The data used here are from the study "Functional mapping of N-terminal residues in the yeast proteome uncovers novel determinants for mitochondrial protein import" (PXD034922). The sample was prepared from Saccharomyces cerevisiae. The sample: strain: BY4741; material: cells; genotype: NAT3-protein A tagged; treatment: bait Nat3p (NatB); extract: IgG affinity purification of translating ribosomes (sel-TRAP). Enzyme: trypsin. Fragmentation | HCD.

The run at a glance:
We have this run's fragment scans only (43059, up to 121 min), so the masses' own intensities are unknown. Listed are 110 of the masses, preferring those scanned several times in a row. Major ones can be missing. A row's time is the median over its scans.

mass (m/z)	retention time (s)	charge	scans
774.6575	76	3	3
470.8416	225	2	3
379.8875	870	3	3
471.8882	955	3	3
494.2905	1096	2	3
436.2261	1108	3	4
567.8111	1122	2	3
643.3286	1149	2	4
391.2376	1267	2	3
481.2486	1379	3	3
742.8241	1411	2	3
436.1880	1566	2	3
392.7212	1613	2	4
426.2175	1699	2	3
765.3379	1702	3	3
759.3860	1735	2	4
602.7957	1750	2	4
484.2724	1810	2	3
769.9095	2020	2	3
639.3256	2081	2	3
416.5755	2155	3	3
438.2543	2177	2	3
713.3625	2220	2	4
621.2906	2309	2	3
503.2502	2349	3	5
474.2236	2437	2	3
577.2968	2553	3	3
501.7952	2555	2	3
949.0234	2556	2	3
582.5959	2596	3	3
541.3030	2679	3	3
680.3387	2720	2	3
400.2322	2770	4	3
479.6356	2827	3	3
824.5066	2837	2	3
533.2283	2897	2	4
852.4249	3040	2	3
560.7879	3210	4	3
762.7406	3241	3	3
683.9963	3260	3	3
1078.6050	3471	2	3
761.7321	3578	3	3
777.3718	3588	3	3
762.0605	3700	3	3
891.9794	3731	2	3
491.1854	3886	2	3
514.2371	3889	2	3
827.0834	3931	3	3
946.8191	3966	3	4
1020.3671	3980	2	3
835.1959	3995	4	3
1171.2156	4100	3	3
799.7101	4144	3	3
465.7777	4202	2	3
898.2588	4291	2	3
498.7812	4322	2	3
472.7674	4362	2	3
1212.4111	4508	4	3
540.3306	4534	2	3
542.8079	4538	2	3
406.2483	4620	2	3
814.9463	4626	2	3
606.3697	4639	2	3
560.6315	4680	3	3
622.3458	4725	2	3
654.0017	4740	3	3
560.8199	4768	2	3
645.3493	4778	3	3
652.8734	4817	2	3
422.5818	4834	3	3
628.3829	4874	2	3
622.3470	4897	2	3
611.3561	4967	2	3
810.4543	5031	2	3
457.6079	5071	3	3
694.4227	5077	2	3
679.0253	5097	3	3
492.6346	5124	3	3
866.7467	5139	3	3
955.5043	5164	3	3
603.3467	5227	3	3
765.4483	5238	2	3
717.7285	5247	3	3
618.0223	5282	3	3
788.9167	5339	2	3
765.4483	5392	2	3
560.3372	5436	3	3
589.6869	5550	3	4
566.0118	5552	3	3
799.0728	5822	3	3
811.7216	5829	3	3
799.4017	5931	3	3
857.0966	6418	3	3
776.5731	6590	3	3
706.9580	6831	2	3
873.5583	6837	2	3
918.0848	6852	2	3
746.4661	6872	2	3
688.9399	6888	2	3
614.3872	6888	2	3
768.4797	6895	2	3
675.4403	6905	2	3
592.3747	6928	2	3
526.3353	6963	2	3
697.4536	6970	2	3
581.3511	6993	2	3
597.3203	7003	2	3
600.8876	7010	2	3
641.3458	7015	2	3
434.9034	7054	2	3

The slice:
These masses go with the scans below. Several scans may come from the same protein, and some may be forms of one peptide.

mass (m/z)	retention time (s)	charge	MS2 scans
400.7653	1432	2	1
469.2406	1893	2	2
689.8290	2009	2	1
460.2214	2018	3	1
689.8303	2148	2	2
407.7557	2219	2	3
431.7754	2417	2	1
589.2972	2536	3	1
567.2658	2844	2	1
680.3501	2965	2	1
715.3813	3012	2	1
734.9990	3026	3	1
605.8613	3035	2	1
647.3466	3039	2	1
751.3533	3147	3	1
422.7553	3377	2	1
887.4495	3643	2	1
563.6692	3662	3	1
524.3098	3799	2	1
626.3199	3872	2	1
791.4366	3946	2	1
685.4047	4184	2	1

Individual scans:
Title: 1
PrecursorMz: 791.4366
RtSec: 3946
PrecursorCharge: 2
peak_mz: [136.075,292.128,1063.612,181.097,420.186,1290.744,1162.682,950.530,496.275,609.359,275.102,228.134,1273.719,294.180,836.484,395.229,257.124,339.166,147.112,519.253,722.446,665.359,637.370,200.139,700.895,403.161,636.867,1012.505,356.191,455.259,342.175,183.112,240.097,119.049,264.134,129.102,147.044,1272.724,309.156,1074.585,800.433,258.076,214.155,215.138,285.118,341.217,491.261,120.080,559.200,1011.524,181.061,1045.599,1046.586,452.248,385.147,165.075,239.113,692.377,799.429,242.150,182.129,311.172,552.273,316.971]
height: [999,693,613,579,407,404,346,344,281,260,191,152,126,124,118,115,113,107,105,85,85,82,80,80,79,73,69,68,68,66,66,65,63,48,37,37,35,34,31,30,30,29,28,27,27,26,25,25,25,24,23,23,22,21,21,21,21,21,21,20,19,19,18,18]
Assignments:
147.112  y1+
294.180  y2+
395.229  y3+
496.275  y4+
609.359  y5+
722.446  y6+
836.484  y7+
950.530  y8+
1063.612  y9+
1162.682  y10+
1290.744  y11+
292.128  b2+
420.186  b3+
519.253  b4+
129.102  y1-H2O+
1045.599  y9-H2O+
1046.586  y9-NH3+
1272.724  y11-H2O+
1273.719  y11-NH3+
636.867  y11-H2O++
700.895  y12-H2O++
275.102  b2-NH3+
403.161  b3-NH3+
264.134  a2+
491.261  a4+
200.139  internal-QV-CO
215.138  internal-LT
228.134  internal-QV
257.124  internal-QQ
341.217  internal-QVL
342.175  internal-LNN
356.191  internal-QQV
455.259  internal-QVLN
120.080  imm F
136.075  imm Y
637.370  y11-H2O++ M+1
Best match: YQQVLNNILTTFK
Probability: 99%
Protein: Pumilio homology domain family member 6 (PUF6, Q04373)

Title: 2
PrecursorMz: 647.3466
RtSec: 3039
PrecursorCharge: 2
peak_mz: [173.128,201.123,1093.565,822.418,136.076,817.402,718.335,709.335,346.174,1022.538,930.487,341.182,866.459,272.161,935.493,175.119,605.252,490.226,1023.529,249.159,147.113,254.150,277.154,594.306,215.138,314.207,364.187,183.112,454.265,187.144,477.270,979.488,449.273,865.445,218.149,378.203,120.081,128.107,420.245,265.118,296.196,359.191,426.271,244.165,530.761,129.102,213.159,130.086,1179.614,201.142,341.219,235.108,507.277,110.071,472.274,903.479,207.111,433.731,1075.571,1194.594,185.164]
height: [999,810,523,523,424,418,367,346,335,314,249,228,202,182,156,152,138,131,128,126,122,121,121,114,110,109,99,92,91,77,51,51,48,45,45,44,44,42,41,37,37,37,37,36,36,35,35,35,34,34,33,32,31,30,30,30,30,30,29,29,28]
Assignments:
147.113  y1+
420.245  y4+
507.277  y5+
594.306  y6+
709.335  y7+
822.418  y8+
935.493  y9+
1022.538  y10+
1093.565  y11+
201.123  b2+
272.161  b3+
359.191  b4+
472.274  b5+
129.102  y1-H2O+
130.086  y1-NH3+
1075.571  y11-H2O+
183.112  b2-H2O+
254.150  b3-H2O+
341.182  b4-H2O+
454.265  b5-H2O+
173.128  a2+
244.165  a3+
296.196  internal-SIL-H2O
314.207  internal-SIL
Best match: SLASILDSSSSVK
Probability: 99%
Protein: Uncharacterized protein JIP4 (JIP4, Q03361)

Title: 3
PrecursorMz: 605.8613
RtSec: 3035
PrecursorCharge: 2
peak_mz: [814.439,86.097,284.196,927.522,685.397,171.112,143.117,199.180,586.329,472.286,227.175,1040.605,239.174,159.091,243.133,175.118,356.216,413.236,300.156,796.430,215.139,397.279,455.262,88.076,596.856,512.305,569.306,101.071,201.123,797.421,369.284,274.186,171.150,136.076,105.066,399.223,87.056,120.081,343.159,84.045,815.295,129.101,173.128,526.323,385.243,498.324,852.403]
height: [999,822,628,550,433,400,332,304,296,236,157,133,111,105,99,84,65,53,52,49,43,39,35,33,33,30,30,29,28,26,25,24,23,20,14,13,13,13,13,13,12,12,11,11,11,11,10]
Assignments:
175.118  y1+
274.186  y2+
472.286  y4+
586.329  y5+
685.397  y6+
814.439  y7+
927.522  y8+
1040.605  y9+
171.112  b2+
284.196  b3+
397.279  b4+
526.323  b5+
455.262  y4-NH3+
569.306  y5-NH3+
796.430  y7-H2O+
143.117  a2+
369.284  a4+
498.324  a5+
596.856  parent-H2O++
173.128  internal-TV-CO
199.180  internal-IL-CO
201.123  internal-TV
215.139  internal-IE-CO
227.175  internal-IL
243.133  internal-IE
343.159  internal-EVN
356.216  internal-LIE
84.045  imm E-H2O
86.097  imm L/I
87.056  imm N
Best match: GILIEVNPTVR
Probability: 99%
Protein: Ribosomal RNA small subunit methyltransferase NEP1 (EMG1, Q06287)

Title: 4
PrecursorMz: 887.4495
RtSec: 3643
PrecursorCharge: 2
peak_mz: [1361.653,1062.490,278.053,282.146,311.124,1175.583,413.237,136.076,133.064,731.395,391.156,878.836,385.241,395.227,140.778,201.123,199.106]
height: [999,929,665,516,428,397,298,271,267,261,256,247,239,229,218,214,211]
Assignments:
731.395  y6+
1062.490  y9+
1175.583  y10+
1361.653  y11+
199.106  b2+
413.237  b4+
282.146  b3-H2O+
395.227  b4-H2O+
385.241  a4+
201.123  internal-LS
Best match: TPTIWLSEDDQELVK
Probability: 90%
Protein: Chromatin modification-related protein EAF1 (EAF1, Q06337)

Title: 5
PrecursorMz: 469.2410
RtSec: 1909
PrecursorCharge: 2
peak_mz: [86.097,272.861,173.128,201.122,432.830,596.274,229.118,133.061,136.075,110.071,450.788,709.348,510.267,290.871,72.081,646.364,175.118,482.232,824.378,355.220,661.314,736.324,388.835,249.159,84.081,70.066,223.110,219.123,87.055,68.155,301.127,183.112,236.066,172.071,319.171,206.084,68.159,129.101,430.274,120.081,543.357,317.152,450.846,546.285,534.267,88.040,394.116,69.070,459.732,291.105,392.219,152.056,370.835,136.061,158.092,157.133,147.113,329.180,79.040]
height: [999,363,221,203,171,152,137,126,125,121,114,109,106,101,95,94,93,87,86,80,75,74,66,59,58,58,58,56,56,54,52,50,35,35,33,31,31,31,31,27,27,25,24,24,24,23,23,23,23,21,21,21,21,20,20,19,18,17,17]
Assignments:
175.118  y1+
319.171  y3+
482.232  y4+
596.274  y5+
824.378  y7+
229.118  b2+
158.092  y1-NH3+
201.122  a2+
86.097  imm L/I
87.055  imm N
88.040  imm D
136.075  imm Y
Best match: IDINYSGR
Probability: 99%
Protein: U1 small nuclear ribonucleoprotein component PRP42 (PRP42, Q03776)

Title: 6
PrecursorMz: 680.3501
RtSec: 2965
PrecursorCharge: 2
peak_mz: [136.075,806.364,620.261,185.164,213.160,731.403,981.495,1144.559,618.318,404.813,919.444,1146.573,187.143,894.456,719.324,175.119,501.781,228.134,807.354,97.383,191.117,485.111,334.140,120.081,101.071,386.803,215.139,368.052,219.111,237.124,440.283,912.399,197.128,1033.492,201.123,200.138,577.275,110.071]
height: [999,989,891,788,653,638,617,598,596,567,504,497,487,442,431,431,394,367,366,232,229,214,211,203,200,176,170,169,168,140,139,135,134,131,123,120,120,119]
Assignments:
175.119  y1+
618.318  y5+
731.403  y6+
894.456  y7+
981.495  y8+
1144.559  y9+
215.139  b2+
197.128  b2-H2O+
187.143  a2+
136.075  imm Y
Best match: LTYSYLSNIER via the M+1 peak
Probability: 99%
Protein: Chromatin modification-related protein EAF1 (EAF1, Q06337)

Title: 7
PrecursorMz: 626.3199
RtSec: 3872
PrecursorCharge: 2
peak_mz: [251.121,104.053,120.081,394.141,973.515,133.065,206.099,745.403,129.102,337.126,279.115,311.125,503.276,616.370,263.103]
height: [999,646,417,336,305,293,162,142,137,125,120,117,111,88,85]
Assignments:
503.276  y4+
616.370  y5+
745.403  y6+
973.515  y8+
279.115  b2+
394.141  b3+
129.102  y1-H2O+
251.121  a2+
263.103  internal-FD
104.053  imm M
120.081  imm F
Best match: MFDLEIDLQK
Probability: 99%
Protein: Uncharacterized protein JIP4 (JIP4, Q03361)

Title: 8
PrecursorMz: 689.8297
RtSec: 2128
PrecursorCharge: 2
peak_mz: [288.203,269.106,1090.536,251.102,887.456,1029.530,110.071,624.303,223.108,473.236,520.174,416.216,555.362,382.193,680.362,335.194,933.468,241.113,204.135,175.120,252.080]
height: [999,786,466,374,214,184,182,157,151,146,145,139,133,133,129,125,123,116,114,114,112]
Assignments:
204.135  y2+
416.216  y4+
473.236  y5+
624.303  y11++
269.106  b2+
382.193  b3+
933.468  y9-CH4SO+
241.113  a2+
110.071  imm H
Best match: MHLM[Oxidation]YTLGPDGK
Probability: 99%
Protein: H/ACA ribonucleoprotein complex subunit NOP10 (NOP10, Q6Q547)

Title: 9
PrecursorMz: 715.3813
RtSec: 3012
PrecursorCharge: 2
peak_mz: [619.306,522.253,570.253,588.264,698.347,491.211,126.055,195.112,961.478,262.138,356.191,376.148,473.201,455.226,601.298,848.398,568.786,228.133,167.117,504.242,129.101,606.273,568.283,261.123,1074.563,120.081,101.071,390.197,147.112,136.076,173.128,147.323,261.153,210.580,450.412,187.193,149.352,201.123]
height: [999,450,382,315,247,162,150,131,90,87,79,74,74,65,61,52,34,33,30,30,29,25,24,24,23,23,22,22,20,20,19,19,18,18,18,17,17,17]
Assignments:
147.112  y1+
261.153  y2+
390.197  y3+
606.273  y5+
848.398  y7+
961.478  y8+
1074.563  y9+
228.133  b2+
356.191  b3+
129.101  y1-H2O+
588.264  y5-H2O+
101.071  imm Q
Best match: LNQLLELTDENK
Probability: 99%
Protein: Chromatin modification-related protein EAF1 (EAF1, Q06337)

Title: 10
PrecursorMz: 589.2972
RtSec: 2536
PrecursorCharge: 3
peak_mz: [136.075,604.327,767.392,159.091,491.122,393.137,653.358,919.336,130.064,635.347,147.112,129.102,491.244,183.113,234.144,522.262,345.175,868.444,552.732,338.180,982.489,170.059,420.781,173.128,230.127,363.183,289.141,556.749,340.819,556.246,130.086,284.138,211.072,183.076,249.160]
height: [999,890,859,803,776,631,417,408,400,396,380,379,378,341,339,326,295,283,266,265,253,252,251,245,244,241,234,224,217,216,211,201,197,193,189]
Assignments:
147.112  y1+
234.144  y2+
363.183  y3+
491.244  y4+
604.327  y5+
767.392  y6+
868.444  y7+
338.180  b3+
653.358  b6+
129.102  y1-H2O+
130.086  y1-NH3+
345.175  y3-H2O+
183.113  b2-H2O+
522.262  b5-H2O+
635.347  b6-H2O+
173.128  a2+
136.075  imm Y
Best match: SLHTTIMNTYLQESK
Probability: 99%
Protein: Nonsense-mediated mRNA decay factor EBS1 (EBS1, Q03466)

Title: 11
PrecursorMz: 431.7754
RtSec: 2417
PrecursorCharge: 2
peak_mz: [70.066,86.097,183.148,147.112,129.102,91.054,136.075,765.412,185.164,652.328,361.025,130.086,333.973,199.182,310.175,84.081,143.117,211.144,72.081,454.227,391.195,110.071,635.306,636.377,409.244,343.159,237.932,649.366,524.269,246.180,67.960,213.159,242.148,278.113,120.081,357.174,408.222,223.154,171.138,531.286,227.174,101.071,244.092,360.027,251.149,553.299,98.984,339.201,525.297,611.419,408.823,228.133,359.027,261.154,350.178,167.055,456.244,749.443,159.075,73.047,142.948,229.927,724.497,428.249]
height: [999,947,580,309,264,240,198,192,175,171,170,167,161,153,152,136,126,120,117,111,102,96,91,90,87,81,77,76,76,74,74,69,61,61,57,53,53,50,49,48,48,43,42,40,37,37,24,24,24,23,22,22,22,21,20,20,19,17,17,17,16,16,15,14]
Assignments:
147.112  y1+
246.180  y2+
749.443  y6+
227.174  b2+
129.102  y1-H2O+
130.086  y1-NH3+
310.175  y5-NH3++
199.182  a2+
391.195  internal-LNY
72.081  imm V
84.081  imm K-NH3
86.097  imm L/I
136.075  imm Y
Best match: LLNYIVK
Probability: 95%
Protein: U1 small nuclear ribonucleoprotein component PRP42 (PRP42, Q03776)

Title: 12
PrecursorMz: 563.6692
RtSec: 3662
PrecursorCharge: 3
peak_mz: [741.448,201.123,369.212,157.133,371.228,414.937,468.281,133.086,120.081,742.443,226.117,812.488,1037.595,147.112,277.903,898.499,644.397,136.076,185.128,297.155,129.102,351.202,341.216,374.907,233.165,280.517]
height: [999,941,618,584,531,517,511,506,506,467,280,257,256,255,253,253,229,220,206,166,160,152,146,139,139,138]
Assignments:
147.112  y1+
644.397  y6+
741.448  y7+
371.228  y7++
812.488  y8+
1037.595  y10+
185.128  b2+
129.102  y1-H2O+
157.133  a2+
297.155  internal-PQA
369.212  internal-LPAS
468.281  internal-PASLV
Best match: ALPASLVPQAPPVLTSK
Probability: 90%
Protein: Ribosomal RNA small subunit methyltransferase NEP1 (EMG1, Q06287)

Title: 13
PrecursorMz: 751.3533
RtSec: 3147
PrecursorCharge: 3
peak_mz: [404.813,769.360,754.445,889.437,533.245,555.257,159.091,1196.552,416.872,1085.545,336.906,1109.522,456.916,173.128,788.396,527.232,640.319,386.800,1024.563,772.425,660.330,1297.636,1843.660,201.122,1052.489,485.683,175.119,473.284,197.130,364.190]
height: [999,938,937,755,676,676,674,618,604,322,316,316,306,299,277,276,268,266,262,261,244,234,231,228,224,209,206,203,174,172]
Assignments:
175.119  y1+
660.330  y5+
788.396  y6+
889.437  y7+
1052.489  y8+
1109.522  y9+
555.257  y9++
1196.552  y10+
527.232  b4+
640.319  b5+
769.360  b6+
159.091  imm W
Best match: HQNFIEWTSGYTQNEIER
Probability: 99%
Protein: Uncharacterized protein JIP4 (JIP4, Q03361)

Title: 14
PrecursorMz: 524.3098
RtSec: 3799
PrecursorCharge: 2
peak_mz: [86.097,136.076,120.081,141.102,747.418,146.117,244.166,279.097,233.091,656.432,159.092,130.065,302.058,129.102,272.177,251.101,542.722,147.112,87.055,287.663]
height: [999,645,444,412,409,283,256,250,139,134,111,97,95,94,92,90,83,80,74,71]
Assignments:
147.112  y1+
244.166  y2+
656.432  y6+
279.097  b2+
129.102  y1-H2O+
251.101  a2+
86.097  imm L/I
136.076  imm Y
Best match: YDISVLLPK
Probability: 80%
Protein: Nonsense-mediated mRNA decay factor EBS1 (EBS1, Q03466), if the peptide is right

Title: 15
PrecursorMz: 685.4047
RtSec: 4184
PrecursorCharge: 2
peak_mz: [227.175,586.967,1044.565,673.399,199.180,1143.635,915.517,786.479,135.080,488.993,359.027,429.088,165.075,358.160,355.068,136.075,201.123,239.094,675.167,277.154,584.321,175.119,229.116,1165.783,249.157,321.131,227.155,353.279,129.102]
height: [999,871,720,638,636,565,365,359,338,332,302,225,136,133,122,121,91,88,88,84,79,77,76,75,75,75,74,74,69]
Assignments:
175.119  y1+
673.399  y6+
786.479  y7+
915.517  y8+
1044.565  y9+
1143.635  y10+
227.175  b2+
584.321  b5+
199.180  a2+
201.123  internal-VE-CO
229.116  internal-VE
358.160  internal-VEE
Best match: ILVEELGNILTR
Probability: 99%
Protein: Membrane-anchored lipid-binding protein LAM4 (LAM4, P38800)

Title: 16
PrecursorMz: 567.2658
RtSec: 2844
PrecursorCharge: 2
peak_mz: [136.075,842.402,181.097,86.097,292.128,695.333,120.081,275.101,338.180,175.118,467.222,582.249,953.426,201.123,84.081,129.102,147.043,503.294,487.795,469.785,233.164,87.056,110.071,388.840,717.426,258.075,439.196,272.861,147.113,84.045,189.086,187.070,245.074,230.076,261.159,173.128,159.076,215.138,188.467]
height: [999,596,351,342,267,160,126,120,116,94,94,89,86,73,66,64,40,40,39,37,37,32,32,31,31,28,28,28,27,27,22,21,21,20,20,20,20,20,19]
Assignments:
175.118  y1+
338.180  y2+
467.222  y3+
582.249  y4+
695.333  y5+
842.402  y6+
292.128  b2+
439.196  b3+
953.426  y7-NH3+
275.101  b2-NH3+
233.164  internal-FL-CO
245.074  internal-DE
261.159  internal-FL
84.045  imm E-H2O
86.097  imm L/I
120.081  imm F
136.075  imm Y
Best match: YQFLDEYR
Probability: 99%
Protein: rRNA biogenesis protein RRP36 (RRP36, Q12481)

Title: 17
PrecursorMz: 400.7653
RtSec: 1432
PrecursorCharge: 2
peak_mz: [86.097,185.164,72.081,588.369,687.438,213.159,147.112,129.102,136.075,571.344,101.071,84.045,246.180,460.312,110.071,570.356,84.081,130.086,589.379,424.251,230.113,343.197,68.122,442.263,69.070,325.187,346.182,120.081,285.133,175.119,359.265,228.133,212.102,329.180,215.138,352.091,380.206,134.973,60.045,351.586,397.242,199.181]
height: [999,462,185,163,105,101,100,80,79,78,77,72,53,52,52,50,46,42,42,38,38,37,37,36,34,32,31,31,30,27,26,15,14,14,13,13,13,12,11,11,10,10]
Assignments:
147.112  y1+
246.180  y2+
359.265  y3+
460.312  y4+
588.369  y5+
687.438  y6+
213.159  b2+
442.263  b4+
129.102  y1-H2O+
130.086  y1-NH3+
570.356  y5-H2O+
571.344  y5-NH3+
424.251  b4-H2O+
185.164  a2+
212.102  internal-QT-H2O
215.138  internal-TL
228.133  internal-VQ
230.113  internal-QT
325.187  internal-QTL-H2O
329.180  internal-VQT
343.197  internal-QTL
72.081  imm V
84.045  imm Q-NH3
84.081  imm K-NH3
86.097  imm L/I
101.071  imm Q
Best match: IVQTLVK
Probability: 99%
Protein: Pumilio homology domain family member 6 (PUF6, Q04373)

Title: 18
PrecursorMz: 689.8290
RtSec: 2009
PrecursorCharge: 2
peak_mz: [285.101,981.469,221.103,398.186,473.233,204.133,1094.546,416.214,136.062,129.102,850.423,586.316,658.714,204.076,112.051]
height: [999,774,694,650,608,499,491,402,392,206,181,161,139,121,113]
Same precursor as scan 8, but 2 min earlier. A modification may sit on another residue here, which would move the fragments between the two sites. Recurring here: that scan's y2+, y4+ and y5+.
Assignments:
204.133  y2+
416.214  y4+
473.233  y5+
586.316  y6+
850.423  y8+
981.469  y9+
1094.546  y10+
285.101  b2+
398.186  b3+
129.102  y1-H2O+
221.103  b2-CH4SO+
Best match: M[Oxidation]HLMYTLGPDGK
Probability: 98%
Protein: H/ACA ribonucleoprotein complex subunit NOP10 (NOP10, Q6Q547)

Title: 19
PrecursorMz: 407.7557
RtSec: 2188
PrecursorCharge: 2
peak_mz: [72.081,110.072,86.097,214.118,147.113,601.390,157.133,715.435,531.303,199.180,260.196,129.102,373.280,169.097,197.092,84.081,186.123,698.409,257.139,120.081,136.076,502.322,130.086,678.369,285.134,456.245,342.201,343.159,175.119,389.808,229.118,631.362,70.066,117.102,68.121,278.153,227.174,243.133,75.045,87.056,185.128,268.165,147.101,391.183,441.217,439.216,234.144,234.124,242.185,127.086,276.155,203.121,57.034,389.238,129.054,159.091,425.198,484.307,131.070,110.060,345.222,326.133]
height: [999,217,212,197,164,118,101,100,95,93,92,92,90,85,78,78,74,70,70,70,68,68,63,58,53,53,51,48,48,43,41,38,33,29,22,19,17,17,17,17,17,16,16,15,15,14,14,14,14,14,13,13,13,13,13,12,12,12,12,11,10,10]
Assignments:
147.113  y1+
260.196  y2+
373.280  y3+
502.322  y4+
601.390  y5+
715.435  y6+
214.118  b2+
129.102  y1-H2O+
130.086  y1-NH3+
242.185  y2-H2O+
484.307  y4-H2O+
698.409  y6-NH3+
197.092  b2-NH3+
425.198  b4-NH3+
186.123  a2+
199.180  internal-LL-CO
227.174  internal-LL
229.118  internal-VE
243.133  internal-EL
342.201  internal-VEL
343.159  internal-NVE
456.245  internal-NVEL
72.081  imm V
84.081  imm K-NH3
86.097  imm L/I
87.056  imm N
Best match: VNVELLK
Probability: 99%
Protein: Nonsense-mediated mRNA decay factor EBS1 (EBS1, Q03466)

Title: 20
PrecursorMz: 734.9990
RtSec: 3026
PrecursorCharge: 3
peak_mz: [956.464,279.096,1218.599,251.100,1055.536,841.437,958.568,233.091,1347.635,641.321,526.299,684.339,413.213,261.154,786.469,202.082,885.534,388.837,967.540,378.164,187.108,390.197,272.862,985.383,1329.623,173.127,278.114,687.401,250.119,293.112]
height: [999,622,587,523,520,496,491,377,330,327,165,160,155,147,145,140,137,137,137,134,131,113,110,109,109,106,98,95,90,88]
Assignments:
413.213  y3+
526.299  y4+
641.321  y5+
841.437  y7+
956.464  y8+
1055.536  y9+
1218.599  y10+
1347.635  y11+
279.096  b2+
378.164  b3+
985.383  b8+
1329.623  y11-H2O+
251.100  a2+
187.108  internal-VS
202.082  internal-SN
250.119  internal-NY-CO
278.114  internal-NY
293.112  internal-YE
Best match: YDVSNNYEYVDSIDLHEK
Probability: 99%
Protein: Eukaryotic translation initiation factor 3 subunit I (TIF34, P40217)

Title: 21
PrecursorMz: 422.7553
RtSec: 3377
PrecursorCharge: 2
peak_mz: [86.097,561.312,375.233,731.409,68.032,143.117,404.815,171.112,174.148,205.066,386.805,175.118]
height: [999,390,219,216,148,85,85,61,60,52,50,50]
Assignments:
175.118  y1+
375.233  y3+
561.312  y4+
731.409  y6+
171.112  b2+
143.117  a2+
86.097  imm L/I
Best match: LGLWSLR
Probability: 99%
Protein: Chromatin modification-related protein EAF1 (EAF1, Q06337)

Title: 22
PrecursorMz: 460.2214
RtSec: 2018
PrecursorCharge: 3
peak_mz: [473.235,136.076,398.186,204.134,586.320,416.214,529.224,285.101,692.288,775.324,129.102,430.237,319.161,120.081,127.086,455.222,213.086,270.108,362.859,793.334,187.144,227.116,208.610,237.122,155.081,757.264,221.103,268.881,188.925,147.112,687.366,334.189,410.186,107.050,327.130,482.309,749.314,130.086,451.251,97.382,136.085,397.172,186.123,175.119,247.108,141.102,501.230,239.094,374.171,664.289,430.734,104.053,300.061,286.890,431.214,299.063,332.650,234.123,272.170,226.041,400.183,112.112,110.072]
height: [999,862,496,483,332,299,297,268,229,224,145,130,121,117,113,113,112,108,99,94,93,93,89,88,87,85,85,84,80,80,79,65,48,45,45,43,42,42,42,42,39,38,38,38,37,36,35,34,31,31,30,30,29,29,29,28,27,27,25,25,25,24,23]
Same neutral mass as scan 18, at another charge and at about the same time. Recurring here: scan 18's b2+, b3+, y2+, y4+, y5+ and y6+.
Assignments:
147.112  y1+
204.134  y2+
319.161  y3+
416.214  y4+
208.610  y4++
473.235  y5+
237.122  y5++
586.320  y6+
687.366  y7+
285.101  b2+
398.186  b3+
529.224  b4+
692.288  b5+
793.334  b6+
397.172  b6++
129.102  y1-H2O+
130.086  y1-NH3+
186.123  y2-H2O+
455.222  y5-H2O+
221.103  b2-CH4SO+
334.189  b3-CH4SO+
775.324  b6-H2O+
501.230  a4+
664.289  a5+
127.086  internal-GP-CO
155.081  internal-GP
213.086  internal-PD
270.108  internal-GPD
327.130  internal-GPDG
104.053  imm M
110.072  imm H
136.076  imm Y
Best match: M[Oxidation]HLMYTLGPDGK
Probability: 99%
Protein: H/ACA ribonucleoprotein complex subunit NOP10 (NOP10, Q6Q547)

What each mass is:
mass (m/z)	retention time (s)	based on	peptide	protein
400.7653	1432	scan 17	IVQTLVK	PUF6
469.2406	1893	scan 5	IDINYSGR	PRP42
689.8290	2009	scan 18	M[Oxidation]HLMYTLGPDGK	NOP10
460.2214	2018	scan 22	M[Oxidation]HLMYTLGPDGK	NOP10
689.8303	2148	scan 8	MHLM[Oxidation]YTLGPDGK	NOP10
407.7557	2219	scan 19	VNVELLK	EBS1
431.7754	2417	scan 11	LLNYIVK	PRP42
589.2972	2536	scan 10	SLHTTIMNTYLQESK	EBS1
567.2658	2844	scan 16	YQFLDEYR	RRP36
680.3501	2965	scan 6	LTYSYLSNIER via the M+1 peak	EAF1
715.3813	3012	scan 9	LNQLLELTDENK	EAF1
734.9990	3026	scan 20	YDVSNNYEYVDSIDLHEK	TIF34
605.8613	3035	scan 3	GILIEVNPTVR	EMG1
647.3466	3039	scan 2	SLASILDSSSSVK	JIP4
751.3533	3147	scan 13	HQNFIEWTSGYTQNEIER	JIP4
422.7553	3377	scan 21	LGLWSLR	EAF1
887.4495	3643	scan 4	TPTIWLSEDDQELVK	EAF1
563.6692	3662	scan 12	ALPASLVPQAPPVLTSK	EMG1
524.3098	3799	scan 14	YDISVLLPK (uncertain)	EBS1, if the peptide is right
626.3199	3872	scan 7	MFDLEIDLQK	JIP4
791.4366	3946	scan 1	YQQVLNNILTTFK	PUF6
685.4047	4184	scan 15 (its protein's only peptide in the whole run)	ILVEELGNILTR	LAM4 (rests on one peptide)

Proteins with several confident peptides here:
- Scans 1 and 17: 2 peptides of Pumilio homology domain family member 6 (PUF6, Q04373). These scans cover residues 173-179 and 525-537 of its 656 residues.
- Scans 2, 7 and 13: 3 peptides of Uncharacterized protein JIP4 (JIP4, Q03361). These scans cover residues 48-60, 372-389 and 476-485 of its 876 residues.
- Scans 3 and 12: 2 peptides of Ribosomal RNA small subunit methyltransferase NEP1 (EMG1, Q06287). These scans cover residues 18-34 and 119-129 of its 252 residues.
- Scans 4, 6, 9 and 21: 4 peptides of Chromatin modification-related protein EAF1 (EAF1, Q06337). These scans cover residues 49-60, 337-343, 646-660 and 680-690 of its 982 residues.
- Scans 5 and 11: 2 peptides of U1 small nuclear ribonucleoprotein component PRP42 (PRP42, Q03776). These scans cover residues 33-39 and 214-221 of its 544 residues.
- Scans 10 and 19: 2 peptides of Nonsense-mediated mRNA decay factor EBS1 (EBS1, Q03466). These scans cover residues 297-311 and 671-677 of its 884 residues. Scan 14 may belong here too.